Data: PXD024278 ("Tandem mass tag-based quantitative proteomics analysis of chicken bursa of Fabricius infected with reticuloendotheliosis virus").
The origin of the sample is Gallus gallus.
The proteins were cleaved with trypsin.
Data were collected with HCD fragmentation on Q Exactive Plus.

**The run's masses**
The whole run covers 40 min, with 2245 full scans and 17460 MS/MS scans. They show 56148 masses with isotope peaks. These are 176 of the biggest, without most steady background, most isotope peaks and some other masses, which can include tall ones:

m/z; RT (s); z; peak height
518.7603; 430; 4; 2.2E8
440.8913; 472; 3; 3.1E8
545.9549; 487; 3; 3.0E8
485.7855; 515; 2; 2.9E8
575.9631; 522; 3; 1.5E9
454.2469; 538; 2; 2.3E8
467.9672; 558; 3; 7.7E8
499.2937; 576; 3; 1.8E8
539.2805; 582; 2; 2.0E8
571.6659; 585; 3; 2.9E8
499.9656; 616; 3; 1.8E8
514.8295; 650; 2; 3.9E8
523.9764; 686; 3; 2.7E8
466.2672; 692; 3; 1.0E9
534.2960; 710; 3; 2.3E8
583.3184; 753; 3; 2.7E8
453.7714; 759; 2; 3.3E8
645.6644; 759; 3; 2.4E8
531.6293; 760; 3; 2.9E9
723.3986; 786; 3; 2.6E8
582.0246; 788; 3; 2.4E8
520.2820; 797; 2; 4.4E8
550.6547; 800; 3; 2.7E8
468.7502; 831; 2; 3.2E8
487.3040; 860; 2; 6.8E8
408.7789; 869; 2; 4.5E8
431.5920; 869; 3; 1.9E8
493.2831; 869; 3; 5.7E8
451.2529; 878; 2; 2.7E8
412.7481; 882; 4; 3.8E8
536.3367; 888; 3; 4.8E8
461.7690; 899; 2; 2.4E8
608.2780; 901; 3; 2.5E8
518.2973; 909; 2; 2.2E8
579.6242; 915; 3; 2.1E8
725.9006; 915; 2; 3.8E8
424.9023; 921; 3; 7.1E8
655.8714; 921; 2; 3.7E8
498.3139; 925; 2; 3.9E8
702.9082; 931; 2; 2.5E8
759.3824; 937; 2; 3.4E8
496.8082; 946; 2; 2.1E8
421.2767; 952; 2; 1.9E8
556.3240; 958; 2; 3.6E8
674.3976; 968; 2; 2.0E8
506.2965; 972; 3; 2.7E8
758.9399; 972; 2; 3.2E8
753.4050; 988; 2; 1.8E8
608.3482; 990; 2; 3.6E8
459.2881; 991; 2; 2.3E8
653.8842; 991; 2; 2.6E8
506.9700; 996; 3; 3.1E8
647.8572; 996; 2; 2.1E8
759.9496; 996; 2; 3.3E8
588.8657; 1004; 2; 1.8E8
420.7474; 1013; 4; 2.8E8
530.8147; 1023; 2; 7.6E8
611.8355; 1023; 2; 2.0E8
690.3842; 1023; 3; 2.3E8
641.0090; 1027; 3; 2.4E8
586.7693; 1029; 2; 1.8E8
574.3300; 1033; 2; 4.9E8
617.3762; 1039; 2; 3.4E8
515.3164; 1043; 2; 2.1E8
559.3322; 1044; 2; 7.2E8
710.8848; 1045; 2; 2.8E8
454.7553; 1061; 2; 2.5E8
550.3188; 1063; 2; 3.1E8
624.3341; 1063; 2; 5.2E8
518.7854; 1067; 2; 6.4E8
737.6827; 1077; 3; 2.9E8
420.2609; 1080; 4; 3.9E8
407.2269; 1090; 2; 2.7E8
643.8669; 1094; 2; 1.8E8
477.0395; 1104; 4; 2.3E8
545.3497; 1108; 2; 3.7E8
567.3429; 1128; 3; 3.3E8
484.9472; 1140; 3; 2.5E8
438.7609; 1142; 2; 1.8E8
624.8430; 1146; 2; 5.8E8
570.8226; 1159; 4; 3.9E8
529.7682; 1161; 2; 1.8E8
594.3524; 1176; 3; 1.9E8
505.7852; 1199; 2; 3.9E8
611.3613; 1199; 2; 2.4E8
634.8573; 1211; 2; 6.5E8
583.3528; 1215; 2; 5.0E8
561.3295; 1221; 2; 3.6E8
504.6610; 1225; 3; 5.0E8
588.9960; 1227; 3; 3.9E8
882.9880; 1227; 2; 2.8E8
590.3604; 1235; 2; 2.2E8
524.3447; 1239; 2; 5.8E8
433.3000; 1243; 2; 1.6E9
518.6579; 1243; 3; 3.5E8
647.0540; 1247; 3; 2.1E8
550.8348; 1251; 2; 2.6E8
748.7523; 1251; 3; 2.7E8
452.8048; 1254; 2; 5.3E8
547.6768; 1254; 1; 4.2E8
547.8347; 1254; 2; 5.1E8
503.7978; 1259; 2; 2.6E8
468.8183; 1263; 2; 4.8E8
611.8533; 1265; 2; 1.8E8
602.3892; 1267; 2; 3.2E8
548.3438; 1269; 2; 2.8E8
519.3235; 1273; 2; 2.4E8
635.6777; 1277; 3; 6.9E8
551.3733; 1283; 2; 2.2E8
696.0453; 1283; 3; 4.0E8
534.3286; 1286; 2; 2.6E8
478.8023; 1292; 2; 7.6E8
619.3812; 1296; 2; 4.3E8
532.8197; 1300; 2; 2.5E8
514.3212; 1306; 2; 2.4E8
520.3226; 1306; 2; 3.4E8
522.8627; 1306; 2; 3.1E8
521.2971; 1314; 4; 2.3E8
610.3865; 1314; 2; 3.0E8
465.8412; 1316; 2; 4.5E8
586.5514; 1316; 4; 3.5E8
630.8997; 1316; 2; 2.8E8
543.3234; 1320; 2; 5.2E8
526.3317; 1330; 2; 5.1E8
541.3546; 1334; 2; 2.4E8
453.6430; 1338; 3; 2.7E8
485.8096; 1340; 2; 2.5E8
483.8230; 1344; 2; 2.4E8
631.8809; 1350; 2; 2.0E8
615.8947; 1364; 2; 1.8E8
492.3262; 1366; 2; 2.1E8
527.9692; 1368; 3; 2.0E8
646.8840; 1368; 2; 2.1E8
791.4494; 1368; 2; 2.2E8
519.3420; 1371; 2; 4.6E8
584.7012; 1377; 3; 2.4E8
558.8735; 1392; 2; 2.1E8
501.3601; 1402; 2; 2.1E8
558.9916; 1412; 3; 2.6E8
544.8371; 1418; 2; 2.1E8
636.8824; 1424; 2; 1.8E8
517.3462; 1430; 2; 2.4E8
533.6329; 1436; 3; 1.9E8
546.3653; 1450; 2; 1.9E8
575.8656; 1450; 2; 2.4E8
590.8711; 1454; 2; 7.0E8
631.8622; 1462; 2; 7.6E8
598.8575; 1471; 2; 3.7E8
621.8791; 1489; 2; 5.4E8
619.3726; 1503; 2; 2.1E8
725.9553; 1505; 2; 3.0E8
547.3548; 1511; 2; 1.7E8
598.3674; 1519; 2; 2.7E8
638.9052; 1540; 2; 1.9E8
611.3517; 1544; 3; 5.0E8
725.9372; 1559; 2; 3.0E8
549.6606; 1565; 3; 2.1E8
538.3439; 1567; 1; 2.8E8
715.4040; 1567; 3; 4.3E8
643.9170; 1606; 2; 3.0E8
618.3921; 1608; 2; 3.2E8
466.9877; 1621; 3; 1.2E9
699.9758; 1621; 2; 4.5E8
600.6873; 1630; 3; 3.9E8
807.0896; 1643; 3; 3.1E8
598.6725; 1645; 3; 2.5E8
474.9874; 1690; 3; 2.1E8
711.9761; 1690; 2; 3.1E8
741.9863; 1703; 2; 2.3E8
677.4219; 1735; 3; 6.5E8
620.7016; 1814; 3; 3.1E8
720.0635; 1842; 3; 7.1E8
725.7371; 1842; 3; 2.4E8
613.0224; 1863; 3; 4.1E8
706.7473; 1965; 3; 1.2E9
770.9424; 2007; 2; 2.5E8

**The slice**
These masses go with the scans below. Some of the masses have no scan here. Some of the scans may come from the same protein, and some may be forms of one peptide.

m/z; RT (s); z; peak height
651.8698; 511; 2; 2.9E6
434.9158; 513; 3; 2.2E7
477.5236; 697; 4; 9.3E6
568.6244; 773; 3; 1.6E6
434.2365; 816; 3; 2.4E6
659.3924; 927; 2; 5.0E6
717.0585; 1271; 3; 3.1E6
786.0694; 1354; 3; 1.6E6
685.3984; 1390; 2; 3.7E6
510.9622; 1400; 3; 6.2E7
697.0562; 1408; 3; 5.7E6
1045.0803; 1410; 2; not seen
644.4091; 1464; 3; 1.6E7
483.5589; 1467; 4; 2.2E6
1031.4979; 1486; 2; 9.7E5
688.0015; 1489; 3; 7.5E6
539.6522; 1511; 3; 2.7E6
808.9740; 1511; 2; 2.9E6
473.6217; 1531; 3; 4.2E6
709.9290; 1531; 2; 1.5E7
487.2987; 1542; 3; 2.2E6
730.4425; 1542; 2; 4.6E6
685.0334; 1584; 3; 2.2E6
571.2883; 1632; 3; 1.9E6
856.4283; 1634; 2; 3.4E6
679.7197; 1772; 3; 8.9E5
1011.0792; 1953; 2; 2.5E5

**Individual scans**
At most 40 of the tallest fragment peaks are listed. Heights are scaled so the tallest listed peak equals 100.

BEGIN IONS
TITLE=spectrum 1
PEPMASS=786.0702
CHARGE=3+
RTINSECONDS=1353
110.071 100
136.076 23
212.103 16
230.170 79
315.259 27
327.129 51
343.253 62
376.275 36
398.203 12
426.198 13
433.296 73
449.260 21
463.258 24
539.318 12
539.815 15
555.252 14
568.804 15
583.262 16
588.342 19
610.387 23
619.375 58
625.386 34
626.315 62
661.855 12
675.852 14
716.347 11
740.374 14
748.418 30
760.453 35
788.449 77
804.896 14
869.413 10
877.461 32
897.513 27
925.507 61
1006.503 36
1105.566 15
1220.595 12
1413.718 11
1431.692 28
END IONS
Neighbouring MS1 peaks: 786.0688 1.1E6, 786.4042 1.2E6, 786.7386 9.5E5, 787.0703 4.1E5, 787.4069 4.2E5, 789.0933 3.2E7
Peptide matches:
#1 [TMT6plex]-LPQGYHPNDVEEEWGK[TMT6plex] [0.99]
Source protein: Microtubule actin crosslinking factor 1 (MACF1, A0A8V0Z4R2)
Interpreted peaks: y1 = 376.275, y2 = 433.296, y3 = 619.375, y4 = 748.418, y5 = 877.461, y6 = 1006.503, y7 = 1105.566, y8 = 1220.595, y10 = 1431.692, y10²⁺ = 716.347, b1 = 343.253, b4 = 625.386, b5 = 788.449, b6 = 925.507, b6²⁺ = 463.258, b8²⁺ = 568.804, b9²⁺ = 626.315, b10²⁺ = 675.852, b11²⁺ = 740.374, b12²⁺ = 804.896, b13²⁺ = 869.413, a1 = 315.259, a5 = 760.453, a6 = 897.513, internal-PN = 212.103, internal-PND = 327.129, internal-PNDV = 426.198, internal-PQGYH = 583.262, imm(H) = 110.071, imm(Y) = 136.076, cleaved tag = 230.170

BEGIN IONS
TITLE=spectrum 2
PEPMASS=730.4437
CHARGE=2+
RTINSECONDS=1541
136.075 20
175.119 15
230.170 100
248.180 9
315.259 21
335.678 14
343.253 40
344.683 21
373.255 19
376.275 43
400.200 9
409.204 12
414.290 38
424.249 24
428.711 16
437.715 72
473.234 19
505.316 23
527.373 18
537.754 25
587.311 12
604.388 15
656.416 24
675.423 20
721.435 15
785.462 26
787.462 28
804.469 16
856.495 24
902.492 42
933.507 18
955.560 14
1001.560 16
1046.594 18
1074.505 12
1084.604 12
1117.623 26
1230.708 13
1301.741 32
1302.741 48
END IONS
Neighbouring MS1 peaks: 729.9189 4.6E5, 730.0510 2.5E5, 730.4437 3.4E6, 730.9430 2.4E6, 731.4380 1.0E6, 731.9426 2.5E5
Peptide matches:
#1 [TMT6plex]-LALEEAVEK[TMT6plex] [0.99]
Source protein: Microtubule actin crosslinking factor 1 (MACF1, A0A8V0Z4R2)
Interpreted peaks: y1 = 376.275, y2 = 505.316, y3 = 604.388, y4 = 675.423, y5 = 804.469, y6 = 933.507, y7 = 1046.594, y8 = 1117.623, b1 = 343.253, b2 = 414.290, b3 = 527.373, b4 = 656.416, b5 = 785.462, b6 = 856.495, b7 = 955.560, b8 = 1084.604, a1 = 315.259, prec-H2O²⁺ = 721.435, cleaved tag = 230.170
Probably co-isolated: [TMT6plex]-GHYTEGAELVDSVLDVVR, 3+, precursor 730.05. Ions: y1 = 175.119, y3 = 373.255, b2 = 424.249, b3 = 587.311, y7 = 787.462, y8 = 902.492, y9 = 1001.560, b8 = 1074.505

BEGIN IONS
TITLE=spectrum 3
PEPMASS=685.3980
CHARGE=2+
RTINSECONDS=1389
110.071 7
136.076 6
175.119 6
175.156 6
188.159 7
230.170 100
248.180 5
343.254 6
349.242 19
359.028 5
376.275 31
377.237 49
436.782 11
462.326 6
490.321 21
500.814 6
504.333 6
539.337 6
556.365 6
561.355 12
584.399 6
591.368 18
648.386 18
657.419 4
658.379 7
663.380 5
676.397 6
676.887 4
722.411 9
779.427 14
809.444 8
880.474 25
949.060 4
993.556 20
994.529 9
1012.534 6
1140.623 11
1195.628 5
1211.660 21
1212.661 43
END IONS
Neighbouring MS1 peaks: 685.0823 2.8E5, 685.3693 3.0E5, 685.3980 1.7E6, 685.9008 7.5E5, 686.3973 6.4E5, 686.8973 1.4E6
Peptide matches:
#1 [TMT6plex]-FITMSGQK[TMT6plex] [0.99]
Source protein: Microtubule actin crosslinking factor 1 (MACF1, A0A8V0Z4R2)
Interpreted peaks: y1 = 376.275, y2 = 504.333, y3 = 561.355, y4 = 648.386, y5 = 779.427, y6 = 880.474, y7 = 993.556, b1 = 377.237, b2 = 490.321, b3 = 591.368, b4 = 722.411, b5 = 809.444, b7 = 994.529, a1 = 349.242, a2 = 462.326, prec-H2O²⁺ = 676.397, prec-NH3²⁺ = 676.887, cleaved tag = 230.170

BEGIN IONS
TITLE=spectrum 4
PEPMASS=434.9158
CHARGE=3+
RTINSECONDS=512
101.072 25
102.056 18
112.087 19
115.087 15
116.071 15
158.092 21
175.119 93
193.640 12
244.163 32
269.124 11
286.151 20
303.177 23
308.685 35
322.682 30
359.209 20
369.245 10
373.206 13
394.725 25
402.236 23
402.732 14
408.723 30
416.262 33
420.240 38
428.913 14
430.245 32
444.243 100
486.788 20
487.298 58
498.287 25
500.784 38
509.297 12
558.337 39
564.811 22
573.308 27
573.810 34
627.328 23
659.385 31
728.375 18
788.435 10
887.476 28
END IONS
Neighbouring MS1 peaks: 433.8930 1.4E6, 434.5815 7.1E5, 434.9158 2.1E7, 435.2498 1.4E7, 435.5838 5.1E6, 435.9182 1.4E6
Peptide matches:
#1 [TMT6plex]-REETAALQR [0.99]
Source protein: Nuclear mitotic apparatus protein (NUMA, D8MIU8)
Interpreted peaks: y1 = 175.119, y2 = 303.177, y3 = 416.262, y4 = 487.298, y5 = 558.337, y6 = 659.385, y7 = 788.435, b1²⁺ = 193.640, b3²⁺ = 322.682, b4²⁺ = 373.206, b5²⁺ = 408.723, b6 = 887.476, b6²⁺ = 444.243, b7²⁺ = 500.784, b8²⁺ = 564.811, y1-NH3 = 158.092, y2-NH3 = 286.151, b2-NH3 = 498.287, b3-NH3 = 627.328, b4-NH3 = 728.375, prec-H2O³⁺ = 428.913, imm(Q) = 101.072, imm(E) = 102.056, imm(R-NH3) = 112.087

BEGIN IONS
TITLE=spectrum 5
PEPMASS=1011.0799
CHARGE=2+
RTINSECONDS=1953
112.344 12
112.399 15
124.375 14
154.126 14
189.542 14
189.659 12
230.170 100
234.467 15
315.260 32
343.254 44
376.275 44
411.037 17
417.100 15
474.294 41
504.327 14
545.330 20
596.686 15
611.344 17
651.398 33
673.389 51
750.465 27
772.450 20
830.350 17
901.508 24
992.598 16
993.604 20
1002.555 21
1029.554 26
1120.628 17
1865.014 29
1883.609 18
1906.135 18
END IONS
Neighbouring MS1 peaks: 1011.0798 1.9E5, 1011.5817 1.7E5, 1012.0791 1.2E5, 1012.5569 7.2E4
Peptide matches:
#1 [TMT6plex]-LMAQVEQLEVFQK[TMT6plex] [0.99]
Source protein: Nuclear mitotic apparatus protein (NUMA, D8MIU8)
Interpreted peaks: y1 = 376.275, y2 = 504.327, y3 = 651.398, y4 = 750.465, y6 = 992.598, b1 = 343.254, b2 = 474.294, b3 = 545.330, b4 = 673.389, b5 = 772.450, b6 = 901.508, b7 = 1029.554, a1 = 315.260, prec-NH3²⁺ = 1002.555, cleaved tag = 230.170, y6 M+1 = 993.604

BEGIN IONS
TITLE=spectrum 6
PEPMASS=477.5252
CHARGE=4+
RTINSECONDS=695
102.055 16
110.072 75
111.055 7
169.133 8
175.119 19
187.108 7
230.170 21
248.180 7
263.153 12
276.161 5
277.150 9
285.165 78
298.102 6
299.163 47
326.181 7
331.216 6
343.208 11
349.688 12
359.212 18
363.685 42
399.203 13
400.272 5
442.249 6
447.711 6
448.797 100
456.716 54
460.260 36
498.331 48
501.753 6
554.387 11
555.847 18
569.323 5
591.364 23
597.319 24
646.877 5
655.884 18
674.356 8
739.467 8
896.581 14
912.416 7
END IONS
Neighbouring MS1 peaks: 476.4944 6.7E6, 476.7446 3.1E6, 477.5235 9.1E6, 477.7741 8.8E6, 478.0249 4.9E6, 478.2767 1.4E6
Peptide matches:
#1 [TMT6plex]-ETHEADVPVK[TMT6plex]PAR [0.99]
Source protein: Microtubule actin crosslinking factor 1 (MACF1, A0A8V0Z4R2)
Interpreted peaks: y1 = 175.119, y3 = 343.208, y5²⁺ = 400.272, y6 = 896.581, y6²⁺ = 448.797, y7²⁺ = 498.331, y8²⁺ = 555.847, y9²⁺ = 591.364, y10²⁺ = 655.884, b1 = 359.212, b2 = 460.260, b3 = 597.319, b3²⁺ = 299.163, b4²⁺ = 363.685, b5²⁺ = 399.203, b6²⁺ = 456.716, y3-NH3 = 326.181, y10-H2O²⁺ = 646.877, b2-H2O = 442.249, b6-H2O²⁺ = 447.711, a1 = 331.216, a3 = 569.323, internal-PVK[TMT6plex] = 554.387, imm(E) = 102.055, imm(H) = 110.072, cleaved tag = 230.170

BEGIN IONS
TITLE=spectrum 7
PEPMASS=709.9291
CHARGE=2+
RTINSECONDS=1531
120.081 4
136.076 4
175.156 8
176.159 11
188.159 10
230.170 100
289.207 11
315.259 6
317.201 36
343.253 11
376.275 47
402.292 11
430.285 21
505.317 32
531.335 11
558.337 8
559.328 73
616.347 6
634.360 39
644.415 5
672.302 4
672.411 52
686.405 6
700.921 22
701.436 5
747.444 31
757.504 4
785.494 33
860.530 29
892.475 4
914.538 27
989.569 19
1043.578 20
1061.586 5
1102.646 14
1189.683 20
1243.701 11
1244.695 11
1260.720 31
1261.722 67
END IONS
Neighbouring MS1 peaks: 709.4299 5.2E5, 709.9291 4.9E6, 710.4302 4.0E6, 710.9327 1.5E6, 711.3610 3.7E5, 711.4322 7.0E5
Peptide matches:
#1 [TMT6plex]-SLELIEEK[TMT6plex] [0.99]
Source protein: Nuclear mitotic apparatus protein (NUMA, D8MIU8)
Interpreted peaks: y1 = 376.275, y2 = 505.317, y3 = 634.360, y4 = 747.444, y5 = 860.530, y6 = 989.569, y7 = 1102.646, b1 = 317.201, b2 = 430.285, b3 = 559.328, b4 = 672.411, b5 = 785.494, b6 = 914.538, b7 = 1043.578, y3-H2O = 616.347, a1 = 289.207, a2 = 402.292, a3 = 531.335, a4 = 644.415, a5 = 757.504, prec-H2O²⁺ = 700.921, cleaved tag = 230.170

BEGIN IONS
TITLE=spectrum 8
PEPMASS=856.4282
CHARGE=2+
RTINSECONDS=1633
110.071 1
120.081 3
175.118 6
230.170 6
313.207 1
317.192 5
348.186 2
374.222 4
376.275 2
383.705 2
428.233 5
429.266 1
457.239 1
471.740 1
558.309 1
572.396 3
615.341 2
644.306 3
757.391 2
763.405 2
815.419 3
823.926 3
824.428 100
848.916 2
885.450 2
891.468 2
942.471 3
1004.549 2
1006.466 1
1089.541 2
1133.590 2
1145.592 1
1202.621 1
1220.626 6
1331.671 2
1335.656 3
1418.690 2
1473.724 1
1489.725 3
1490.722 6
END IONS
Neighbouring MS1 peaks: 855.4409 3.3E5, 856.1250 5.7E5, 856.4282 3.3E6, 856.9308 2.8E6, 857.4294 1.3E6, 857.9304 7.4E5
Peptide matches:
#1 [TMT6plex]-M[Oxidation]DSELQGFLEAAR [0.99]
Source protein: Nuclear mitotic apparatus protein (NUMA, D8MIU8)
Interpreted peaks: y1 = 175.118, y3 = 317.192, y7 = 763.405, y8 = 891.468, y9 = 1004.549, y10 = 1133.590, y11 = 1220.626, y12 = 1335.656, b7 = 1006.466, y11-H2O = 1202.621, b2-CH4SO = 428.233, b4-CH4SO = 644.306, b5-CH4SO = 757.391, b6-CH4SO = 885.450, b7-CH4SO = 942.471, b8-CH4SO = 1089.541, b10-CH4SO = 1331.671, prec-CH4SO²⁺ = 824.428, imm(F) = 120.081, cleaved tag = 230.170

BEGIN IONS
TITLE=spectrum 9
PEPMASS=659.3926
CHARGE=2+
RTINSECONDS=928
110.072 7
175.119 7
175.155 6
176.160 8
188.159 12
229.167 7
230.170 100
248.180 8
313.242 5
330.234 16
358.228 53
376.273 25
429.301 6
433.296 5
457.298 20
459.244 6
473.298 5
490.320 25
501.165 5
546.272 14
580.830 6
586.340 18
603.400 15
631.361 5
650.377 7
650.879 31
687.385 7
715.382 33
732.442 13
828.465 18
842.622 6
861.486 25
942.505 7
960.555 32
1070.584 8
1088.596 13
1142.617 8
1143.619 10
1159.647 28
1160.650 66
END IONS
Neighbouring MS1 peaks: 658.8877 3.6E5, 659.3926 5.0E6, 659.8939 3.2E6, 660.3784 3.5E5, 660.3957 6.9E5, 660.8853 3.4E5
Peptide matches:
#1 [TMT6plex]-QVEELNK[TMT6plex] [0.99]
Source protein: Nuclear mitotic apparatus protein (NUMA, D8MIU8)
Interpreted peaks: y1 = 376.273, y2 = 490.320, y3 = 603.400, y4 = 732.442, y5 = 861.486, y6 = 960.555, b1 = 358.228, b2 = 457.298, b3 = 586.340, b4 = 715.382, b5 = 828.465, b6 = 942.505, y2-NH3 = 473.298, a1 = 330.234, a2 = 429.301, a4 = 687.385, prec-H2O²⁺ = 650.377, prec-NH3²⁺ = 650.879, cleaved tag = 230.170

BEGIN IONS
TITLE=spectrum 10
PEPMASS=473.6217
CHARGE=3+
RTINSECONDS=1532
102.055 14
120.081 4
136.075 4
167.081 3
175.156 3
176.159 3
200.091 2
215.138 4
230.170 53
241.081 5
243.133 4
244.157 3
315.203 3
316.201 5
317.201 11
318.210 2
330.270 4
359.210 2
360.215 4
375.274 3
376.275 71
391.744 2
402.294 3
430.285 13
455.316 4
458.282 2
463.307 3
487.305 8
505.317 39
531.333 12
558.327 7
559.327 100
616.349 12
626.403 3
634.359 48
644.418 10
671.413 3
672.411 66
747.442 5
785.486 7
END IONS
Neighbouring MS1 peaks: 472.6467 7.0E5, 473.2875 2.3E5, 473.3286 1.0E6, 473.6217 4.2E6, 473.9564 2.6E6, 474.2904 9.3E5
The same neutral mass as scan 7, at another charge and at about the same time. Recurring here: that scan's b1, b2, b3, b4, y1, y2, y3 and y4.
Peptide matches:
#1 [TMT6plex]-SLELIEEK[TMT6plex] [0.99]
Source protein: Nuclear mitotic apparatus protein (NUMA, D8MIU8)
Interpreted peaks: y1 = 376.275, y2 = 505.317, y3 = 634.359, y4 = 747.442, b1 = 317.201, b2 = 430.285, b3 = 559.327, b4 = 672.411, y2-H2O = 487.305, y2-H2O²⁺ = 244.157, y3-H2O = 616.349, a2 = 402.294, a3 = 531.333, a4 = 644.418, internal-LE-CO = 215.138, internal-LE = 243.133, imm(E) = 102.055, cleaved tag = 230.170

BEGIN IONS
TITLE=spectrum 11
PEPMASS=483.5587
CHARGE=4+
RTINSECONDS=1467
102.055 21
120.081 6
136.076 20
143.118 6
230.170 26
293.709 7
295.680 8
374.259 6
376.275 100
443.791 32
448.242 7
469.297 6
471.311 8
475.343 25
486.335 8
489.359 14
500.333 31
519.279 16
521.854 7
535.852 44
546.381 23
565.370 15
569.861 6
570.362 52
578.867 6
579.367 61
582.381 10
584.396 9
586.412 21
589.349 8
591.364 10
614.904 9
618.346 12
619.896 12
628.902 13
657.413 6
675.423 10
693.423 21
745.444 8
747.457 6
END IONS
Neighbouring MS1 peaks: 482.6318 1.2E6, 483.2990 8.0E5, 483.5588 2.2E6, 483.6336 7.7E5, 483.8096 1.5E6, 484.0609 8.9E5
Peptide matches:
#1 [TMT6plex]-LK[TMT6plex]GELASVEAVK[TMT6plex] [0.99]
Source protein: Nuclear mitotic apparatus protein (NUMA, D8MIU8)
Interpreted peaks: y1 = 376.275, y2 = 475.343, y3 = 546.381, y4 = 675.423, b4²⁺ = 443.791, b5²⁺ = 500.333, b6²⁺ = 535.852, b7²⁺ = 579.367, b8²⁺ = 628.902, b9²⁺ = 693.423, y4-H2O = 657.413, b7-H2O²⁺ = 570.362, b8-H2O²⁺ = 619.896, imm(E) = 102.055, cleaved tag = 230.170

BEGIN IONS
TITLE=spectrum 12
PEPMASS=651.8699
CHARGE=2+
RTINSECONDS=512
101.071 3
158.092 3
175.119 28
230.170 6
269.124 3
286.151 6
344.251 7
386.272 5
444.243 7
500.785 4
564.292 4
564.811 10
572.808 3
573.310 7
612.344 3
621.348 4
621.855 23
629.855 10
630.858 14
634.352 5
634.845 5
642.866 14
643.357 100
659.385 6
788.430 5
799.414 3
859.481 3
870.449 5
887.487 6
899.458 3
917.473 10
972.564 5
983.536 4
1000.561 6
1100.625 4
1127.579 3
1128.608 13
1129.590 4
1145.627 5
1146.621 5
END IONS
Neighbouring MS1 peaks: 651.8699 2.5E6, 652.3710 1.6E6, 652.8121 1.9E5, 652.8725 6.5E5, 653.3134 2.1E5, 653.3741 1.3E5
Same neutral mass as scan 4, at another charge and at about the same time. Shared peaks include that scan's b6, b6²⁺, b7²⁺, b8²⁺, y1, y6 and y7.
Peptide matches:
#1 [TMT6plex]-REETAALQR [0.99]
Source protein: Nuclear mitotic apparatus protein (NUMA, D8MIU8)
Interpreted peaks: y1 = 175.119, y6 = 659.385, y7 = 788.430, y8 = 917.473, b1 = 386.272, b6 = 887.487, b6²⁺ = 444.243, b7 = 1000.561, b7²⁺ = 500.785, b8²⁺ = 564.811, y1-NH3 = 158.092, y2-NH3 = 286.151, y8-H2O = 899.458, b5-NH3 = 799.414, b6-NH3 = 870.449, b7-NH3 = 983.536, a6 = 859.481, a7 = 972.564, prec-H2O²⁺ = 642.866, prec-NH3²⁺ = 643.357, imm(Q) = 101.071, cleaved tag = 230.170

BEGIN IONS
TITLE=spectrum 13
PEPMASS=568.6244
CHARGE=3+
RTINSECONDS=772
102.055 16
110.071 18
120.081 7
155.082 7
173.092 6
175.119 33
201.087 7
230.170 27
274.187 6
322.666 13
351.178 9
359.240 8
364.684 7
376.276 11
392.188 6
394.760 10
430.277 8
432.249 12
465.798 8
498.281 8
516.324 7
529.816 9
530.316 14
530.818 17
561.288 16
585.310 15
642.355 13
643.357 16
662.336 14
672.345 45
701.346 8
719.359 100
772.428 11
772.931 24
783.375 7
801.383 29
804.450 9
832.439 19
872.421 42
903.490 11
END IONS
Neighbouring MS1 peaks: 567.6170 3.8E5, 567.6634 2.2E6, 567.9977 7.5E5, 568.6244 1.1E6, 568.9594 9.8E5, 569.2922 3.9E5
Peptide matches:
#1 [TMT6plex]-AMETGIAESSSHVR [0.99]
Source protein: Microtubule actin crosslinking factor 1 (MACF1, A0A8V0Z4R2)
Interpreted peaks: y1 = 175.119, y2 = 274.187, y4 = 498.281, y5 = 585.310, y6 = 672.345, y7 = 801.383, y8 = 872.421, b2 = 432.249, b3 = 561.288, b4 = 662.336, b5 = 719.359, b6 = 832.439, b7 = 903.490, y7-H2O = 783.375, y7-H2O²⁺ = 392.188, b5-H2O = 701.346, a6 = 804.450, internal-AE-CO = 173.092, internal-AE = 201.087, imm(E) = 102.055, imm(H) = 110.071, cleaved tag = 230.170

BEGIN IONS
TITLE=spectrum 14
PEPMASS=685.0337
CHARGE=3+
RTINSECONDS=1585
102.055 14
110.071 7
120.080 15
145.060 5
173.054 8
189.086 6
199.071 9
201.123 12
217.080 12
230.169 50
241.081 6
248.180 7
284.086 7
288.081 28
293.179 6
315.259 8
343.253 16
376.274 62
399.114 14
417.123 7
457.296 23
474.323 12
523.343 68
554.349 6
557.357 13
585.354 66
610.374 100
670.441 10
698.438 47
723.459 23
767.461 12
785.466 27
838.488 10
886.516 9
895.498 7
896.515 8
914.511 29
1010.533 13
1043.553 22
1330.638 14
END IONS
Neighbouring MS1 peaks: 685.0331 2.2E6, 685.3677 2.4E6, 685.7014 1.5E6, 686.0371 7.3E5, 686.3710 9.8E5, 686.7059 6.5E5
Peptide matches:
#1 [TMT6plex]-INQLSEEN[Deamidated]GDLSFK[TMT6plex] [0.99]
Source protein: Nuclear mitotic apparatus protein (NUMA, D8MIU8)
Interpreted peaks: y1 = 376.274, y2 = 523.343, y3 = 610.374, y4 = 723.459, y5 = 838.488, y6 = 895.498, y7 = 1010.533, b1 = 343.253, b2 = 457.296, b3 = 585.354, b4 = 698.438, b5 = 785.466, b6 = 914.511, b7 = 1043.553, b10 = 1330.638, b5-H2O = 767.461, a1 = 315.259, a3 = 557.357, a4 = 670.441, a6 = 886.516, internal-N[Deamidated]G-CO = 145.060, internal-N[Deamidated]G = 173.054, internal-SE-CO = 189.086, internal-SE-H2O = 199.071, internal-LS = 201.123, internal-SE = 217.080, internal-N[Deamidated]GD = 288.081, internal-EN[Deamidated]GD = 417.123, imm(E) = 102.055, imm(F) = 120.080, cleaved tag = 230.169

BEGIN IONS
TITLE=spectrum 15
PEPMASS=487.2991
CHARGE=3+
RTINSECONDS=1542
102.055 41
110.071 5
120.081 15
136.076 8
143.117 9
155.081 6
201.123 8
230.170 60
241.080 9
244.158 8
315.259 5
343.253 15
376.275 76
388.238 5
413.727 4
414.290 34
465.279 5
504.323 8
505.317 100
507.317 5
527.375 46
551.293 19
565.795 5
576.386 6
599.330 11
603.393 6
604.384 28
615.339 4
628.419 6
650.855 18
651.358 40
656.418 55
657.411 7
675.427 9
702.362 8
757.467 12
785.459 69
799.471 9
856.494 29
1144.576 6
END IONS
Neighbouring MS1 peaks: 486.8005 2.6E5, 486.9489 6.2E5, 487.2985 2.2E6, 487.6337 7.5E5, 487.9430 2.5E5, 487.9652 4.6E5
The same neutral mass as scan 2, at another charge and at about the same time. Shared peaks include scan 2's b3, b4, b5, b6, y1, y2, y3 and y4.
Peptide matches:
#1 [TMT6plex]-LALEEAVEK[TMT6plex] [0.99]
Source protein: Microtubule actin crosslinking factor 1 (MACF1, A0A8V0Z4R2)
Interpreted peaks: y1 = 376.275, y2 = 505.317, y3 = 604.384, y4 = 675.427, b1 = 343.253, b2 = 414.290, b3 = 527.375, b4 = 656.418, b5 = 785.459, b6 = 856.494, y2-H2O²⁺ = 244.158, y4-H2O = 657.411, a1 = 315.259, a4 = 628.419, a5 = 757.467, imm(E) = 102.055, cleaved tag = 230.170

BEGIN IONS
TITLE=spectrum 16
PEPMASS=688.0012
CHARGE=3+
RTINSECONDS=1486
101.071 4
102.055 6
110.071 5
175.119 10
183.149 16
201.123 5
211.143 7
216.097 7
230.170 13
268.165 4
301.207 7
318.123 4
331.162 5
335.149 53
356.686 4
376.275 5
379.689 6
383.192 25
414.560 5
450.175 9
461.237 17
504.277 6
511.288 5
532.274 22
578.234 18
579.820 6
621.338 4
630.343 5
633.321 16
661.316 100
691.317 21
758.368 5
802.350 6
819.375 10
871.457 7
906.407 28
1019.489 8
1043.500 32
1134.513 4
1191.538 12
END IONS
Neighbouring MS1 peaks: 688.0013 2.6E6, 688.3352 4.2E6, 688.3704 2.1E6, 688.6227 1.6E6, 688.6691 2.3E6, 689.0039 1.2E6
Peptide matches:
#1 [TMT6plex]-AC[Carbamidomethyl]AEPLGDLSQLQDC[Carbamidomethyl]R [0.99]
Source protein: Nuclear mitotic apparatus protein (NUMA, D8MIU8)
Interpreted peaks: y1 = 175.119, y2 = 335.149, y3 = 450.175, y4 = 578.234, y5 = 691.317, y6 = 819.375, y7 = 906.407, y8 = 1019.489, y9 = 1134.513, y10 = 1191.538, b1 = 301.207, b2 = 461.237, b3 = 532.274, b4 = 661.316, b5 = 758.368, b6 = 871.457, b8 = 1043.500, y2-NH3 = 318.123, y6-NH3 = 802.350, a3 = 504.277, a4 = 633.321, internal-PL-CO = 183.149, internal-LS = 201.123, internal-PL = 211.143, internal-SQ = 216.097, internal-PLG = 268.165, internal-PLGD = 383.192, imm(Q) = 101.071, imm(E) = 102.055, cleaved tag = 230.170

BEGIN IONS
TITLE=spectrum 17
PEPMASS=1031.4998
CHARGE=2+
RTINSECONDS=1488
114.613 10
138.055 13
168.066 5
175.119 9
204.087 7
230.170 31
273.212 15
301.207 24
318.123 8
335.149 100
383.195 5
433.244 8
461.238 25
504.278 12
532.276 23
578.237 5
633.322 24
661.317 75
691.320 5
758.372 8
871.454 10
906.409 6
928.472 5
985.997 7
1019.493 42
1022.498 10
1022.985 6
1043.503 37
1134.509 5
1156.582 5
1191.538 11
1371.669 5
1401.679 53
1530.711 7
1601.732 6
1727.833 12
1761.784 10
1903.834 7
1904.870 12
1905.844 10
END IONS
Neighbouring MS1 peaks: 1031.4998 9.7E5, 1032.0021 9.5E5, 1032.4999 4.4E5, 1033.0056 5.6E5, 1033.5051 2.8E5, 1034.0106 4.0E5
Same neutral mass as scan 16, at another charge and at about the same time. Recurring here: scan 16's y1, y2, y4, y5, y7, y8, y9 and y10.
Peptide matches:
#1 [TMT6plex]-AC[Carbamidomethyl]AEPLGDLSQLQDC[Carbamidomethyl]R [0.99]
Source protein: Nuclear mitotic apparatus protein (NUMA, D8MIU8)
Interpreted peaks: y1 = 175.119, y2 = 335.149, y4 = 578.237, y5 = 691.320, y7 = 906.409, y8 = 1019.493, y9 = 1134.509, y10 = 1191.538, y12 = 1401.679, y13 = 1530.711, y15 = 1761.784, b1 = 301.207, b2 = 461.238, b3 = 532.276, b4 = 661.317, b5 = 758.372, b6 = 871.454, b7 = 928.472, b8 = 1043.503, b9 = 1156.582, b11 = 1371.669, b14 = 1727.833, y2-NH3 = 318.123, a1 = 273.212, a2 = 433.244, a3 = 504.278, a4 = 633.322, prec-H2O²⁺ = 1022.498, prec-NH3²⁺ = 1022.985, internal-PLGD = 383.195, cleaved tag = 230.170

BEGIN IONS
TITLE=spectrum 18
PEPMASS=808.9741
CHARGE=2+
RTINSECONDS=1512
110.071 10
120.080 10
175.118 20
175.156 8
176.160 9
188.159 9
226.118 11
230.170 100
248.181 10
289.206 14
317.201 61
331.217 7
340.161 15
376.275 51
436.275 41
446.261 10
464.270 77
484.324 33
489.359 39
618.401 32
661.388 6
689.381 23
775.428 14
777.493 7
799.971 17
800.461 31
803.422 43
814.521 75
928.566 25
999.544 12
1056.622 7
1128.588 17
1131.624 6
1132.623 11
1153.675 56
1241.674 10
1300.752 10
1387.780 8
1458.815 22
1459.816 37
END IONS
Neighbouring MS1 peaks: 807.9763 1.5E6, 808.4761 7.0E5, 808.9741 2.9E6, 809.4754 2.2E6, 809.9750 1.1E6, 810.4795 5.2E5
Peptide matches:
#1 [TMT6plex]-SFPQNPVELK[TMT6plex] [0.99]
Source protein: Microtubule actin crosslinking factor 1 (MACF1, A0A8V0Z4R2)
Interpreted peaks: y1 = 376.275, y2 = 489.359, y3 = 618.401, y5 = 814.521, y6 = 928.566, y7 = 1056.622, y8 = 1153.675, y9 = 1300.752, b1 = 317.201, b2 = 464.270, b4 = 689.381, b5 = 803.422, b7 = 999.544, b8 = 1128.588, b9 = 1241.674, b2-H2O = 446.261, a1 = 289.206, a2 = 436.275, a4 = 661.388, a5 = 775.428, prec-H2O²⁺ = 799.971, prec-NH3²⁺ = 800.461, internal-PQ = 226.118, internal-PQN = 340.161, imm(F) = 120.080, cleaved tag = 230.170

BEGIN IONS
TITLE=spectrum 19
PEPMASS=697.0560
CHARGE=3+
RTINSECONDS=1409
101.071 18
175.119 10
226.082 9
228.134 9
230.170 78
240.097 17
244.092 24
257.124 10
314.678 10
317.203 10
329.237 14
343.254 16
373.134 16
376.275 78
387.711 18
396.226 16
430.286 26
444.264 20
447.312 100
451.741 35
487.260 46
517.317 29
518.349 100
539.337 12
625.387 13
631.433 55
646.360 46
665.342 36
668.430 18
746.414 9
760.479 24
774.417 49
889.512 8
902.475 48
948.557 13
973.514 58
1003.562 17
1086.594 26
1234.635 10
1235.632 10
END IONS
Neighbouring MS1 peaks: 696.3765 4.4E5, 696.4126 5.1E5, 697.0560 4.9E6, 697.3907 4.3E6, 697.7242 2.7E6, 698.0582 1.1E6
Peptide matches:
#1 [TMT6plex]-SISEQQALNEELAAK[TMT6plex] [0.99]
Source protein: Microtubule actin crosslinking factor 1 (MACF1, A0A8V0Z4R2)
Interpreted peaks: y1 = 376.275, y2 = 447.312, y3 = 518.349, y4 = 631.433, y5 = 760.479, y6 = 889.512, y7 = 1003.562, b1 = 317.203, b2 = 430.286, b3 = 517.317, b4 = 646.360, b5 = 774.417, b6 = 902.475, b7 = 973.514, b8 = 1086.594, internal-NE-H2O = 226.082, internal-LN = 228.134, internal-NE = 244.092, internal-QQ = 257.124, internal-NEE = 373.134, imm(Q) = 101.071, cleaved tag = 230.170

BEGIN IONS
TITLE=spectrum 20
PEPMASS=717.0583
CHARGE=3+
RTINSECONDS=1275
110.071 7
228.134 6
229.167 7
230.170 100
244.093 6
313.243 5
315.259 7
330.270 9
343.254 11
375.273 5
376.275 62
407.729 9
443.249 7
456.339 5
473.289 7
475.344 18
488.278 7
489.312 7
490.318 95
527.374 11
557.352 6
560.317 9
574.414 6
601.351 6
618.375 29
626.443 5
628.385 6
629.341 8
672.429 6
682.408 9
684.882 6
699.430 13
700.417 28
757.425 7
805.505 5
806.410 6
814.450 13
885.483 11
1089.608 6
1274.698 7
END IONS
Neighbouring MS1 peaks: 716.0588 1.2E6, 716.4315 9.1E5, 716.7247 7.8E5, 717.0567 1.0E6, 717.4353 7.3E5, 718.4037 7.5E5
Peptide matches:
#1 [TMT6plex]-VLDAEGAAGDAGSSGSVVK[TMT6plex] via the M+1 peak [0.99]
Source protein: Microtubule actin crosslinking factor 1 (MACF1, A0A8V0Z4R2)
Interpreted peaks: y1 = 376.275, y2 = 475.344, y3 = 574.414, y6 = 805.505, b3 = 557.352, b4 = 628.385, b5 = 757.425, b6 = 814.450, b7 = 885.483, internal-AGD = 244.093, cleaved tag = 230.170

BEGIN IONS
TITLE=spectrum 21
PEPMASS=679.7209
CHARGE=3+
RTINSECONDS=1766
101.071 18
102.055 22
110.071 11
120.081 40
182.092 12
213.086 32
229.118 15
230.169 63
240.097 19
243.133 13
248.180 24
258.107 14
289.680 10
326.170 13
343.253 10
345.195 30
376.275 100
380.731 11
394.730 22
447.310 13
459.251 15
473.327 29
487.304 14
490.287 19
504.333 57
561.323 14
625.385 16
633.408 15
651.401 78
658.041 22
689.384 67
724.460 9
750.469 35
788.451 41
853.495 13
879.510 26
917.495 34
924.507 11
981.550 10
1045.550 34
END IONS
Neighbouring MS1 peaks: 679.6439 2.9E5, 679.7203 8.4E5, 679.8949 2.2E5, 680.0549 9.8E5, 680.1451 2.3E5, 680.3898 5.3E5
Relative to scan 5, this peptide measures about 16.00 Da heavier. Shared peaks include that scan's b1, y1, y2, y3 and y4. Moved by the same mass: scan 5's b2 to 490.287, b3 to 561.323, b4 to 689.384, b5 to 788.451, b6 to 917.495.
Peptide matches:
#1 [TMT6plex]-LM[Oxidation]AQVEQLEVFQK[TMT6plex] [0.99]
Source protein: Nuclear mitotic apparatus protein (NUMA, D8MIU8)
Interpreted peaks: y1 = 376.275, y2 = 504.333, y3 = 651.401, y4 = 750.469, y5 = 879.510, b1 = 343.253, b2 = 490.287, b3 = 561.323, b4 = 689.384, b5 = 788.451, b6 = 917.495, b7 = 1045.550, y2-NH3 = 487.304, b4-CH4SO = 625.385, b6-CH4SO = 853.495, b7-CH4SO = 981.550, internal-VE = 229.118, internal-EQ-H2O = 240.097, internal-LE = 243.133, internal-EQ = 258.107, imm(Q) = 101.071, imm(E) = 102.055, imm(F) = 120.081, cleaved tag = 230.169

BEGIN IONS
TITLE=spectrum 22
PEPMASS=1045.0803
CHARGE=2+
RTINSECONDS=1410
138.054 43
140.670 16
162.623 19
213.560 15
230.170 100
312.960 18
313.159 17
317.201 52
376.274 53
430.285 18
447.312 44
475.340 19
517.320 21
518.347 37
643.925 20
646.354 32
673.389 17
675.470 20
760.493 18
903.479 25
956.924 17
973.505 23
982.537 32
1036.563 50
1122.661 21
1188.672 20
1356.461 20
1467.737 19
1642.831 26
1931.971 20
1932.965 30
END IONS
The same neutral mass as scan 19, at another charge and at about the same time. Shared peaks include scan 19's b1, b2, b3, b4, b7, y1, y2 and y3.
Peptide matches:
#1 [TMT6plex]-SISEQQALNEELAAK[TMT6plex] [0.99]
Source protein: Microtubule actin crosslinking factor 1 (MACF1, A0A8V0Z4R2)
Interpreted peaks: y1 = 376.274, y2 = 447.312, y3 = 518.347, b1 = 317.201, b2 = 430.285, b3 = 517.320, b4 = 646.354, b7 = 973.505, b13 = 1642.831, prec-NH3²⁺ = 1036.563, cleaved tag = 230.170

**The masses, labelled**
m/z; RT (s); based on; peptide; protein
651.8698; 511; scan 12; [TMT6plex]-REETAALQR; NUMA
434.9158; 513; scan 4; [TMT6plex]-REETAALQR; NUMA
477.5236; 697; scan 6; [TMT6plex]-ETHEADVPVK[TMT6plex]PAR; MACF1
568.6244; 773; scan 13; [TMT6plex]-AMETGIAESSSHVR; MACF1
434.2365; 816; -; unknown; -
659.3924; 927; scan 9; [TMT6plex]-QVEELNK[TMT6plex]; NUMA
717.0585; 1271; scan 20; [TMT6plex]-VLDAEGAAGDAGSSGSVVK[TMT6plex] via the M+1 peak; MACF1
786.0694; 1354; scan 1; [TMT6plex]-LPQGYHPNDVEEEWGK[TMT6plex]; MACF1
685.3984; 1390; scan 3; [TMT6plex]-FITMSGQK[TMT6plex]; MACF1
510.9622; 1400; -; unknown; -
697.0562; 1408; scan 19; [TMT6plex]-SISEQQALNEELAAK[TMT6plex]; MACF1
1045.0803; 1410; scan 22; [TMT6plex]-SISEQQALNEELAAK[TMT6plex]; MACF1
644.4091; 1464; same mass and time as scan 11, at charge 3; [TMT6plex]-LK[TMT6plex]GELASVEAVK[TMT6plex]; NUMA
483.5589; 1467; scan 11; [TMT6plex]-LK[TMT6plex]GELASVEAVK[TMT6plex]; NUMA
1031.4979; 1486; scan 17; [TMT6plex]-AC[Carbamidomethyl]AEPLGDLSQLQDC[Carbamidomethyl]R; NUMA
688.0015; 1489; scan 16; [TMT6plex]-AC[Carbamidomethyl]AEPLGDLSQLQDC[Carbamidomethyl]R; NUMA
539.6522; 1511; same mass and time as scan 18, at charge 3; [TMT6plex]-SFPQNPVELK[TMT6plex]; MACF1
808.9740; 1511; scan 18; [TMT6plex]-SFPQNPVELK[TMT6plex]; MACF1
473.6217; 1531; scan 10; [TMT6plex]-SLELIEEK[TMT6plex]; NUMA
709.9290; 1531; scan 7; [TMT6plex]-SLELIEEK[TMT6plex]; NUMA
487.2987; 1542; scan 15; [TMT6plex]-LALEEAVEK[TMT6plex]; MACF1
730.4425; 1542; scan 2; [TMT6plex]-LALEEAVEK[TMT6plex]; MACF1
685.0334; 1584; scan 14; [TMT6plex]-INQLSEEN[Deamidated]GDLSFK[TMT6plex]; NUMA
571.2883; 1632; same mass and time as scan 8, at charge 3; [TMT6plex]-M[Oxidation]DSELQGFLEAAR; NUMA
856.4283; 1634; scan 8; [TMT6plex]-M[Oxidation]DSELQGFLEAAR; NUMA
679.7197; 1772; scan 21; [TMT6plex]-LM[Oxidation]AQVEQLEVFQK[TMT6plex]; NUMA
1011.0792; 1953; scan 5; [TMT6plex]-LMAQVEQLEVFQK[TMT6plex]; NUMA

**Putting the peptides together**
- Scans 1, 2, 3, 6, 13, 15, 18, 19, 20 and 22: 8 peptides of Microtubule actin crosslinking factor 1 (MACF1, A0A8V0Z4R2). These scans cover residues 334-343, 385-400, 1456-1470, 2736-2744, 2862-2875, 2960-2972 and 3827-3853 of its 7412 residues.
- Scans 4, 5, 7, 8, 9, 10, 11, 12, 14, 16, 17 and 21: 8 peptides of Nuclear mitotic apparatus protein (NUMA, D8MIU8). These scans cover residues 20-35, 313-326, 782-790, 992-999, 1027-1038, 1044-1056, 1546-1558 and 1563-1569 of its 2141 residues.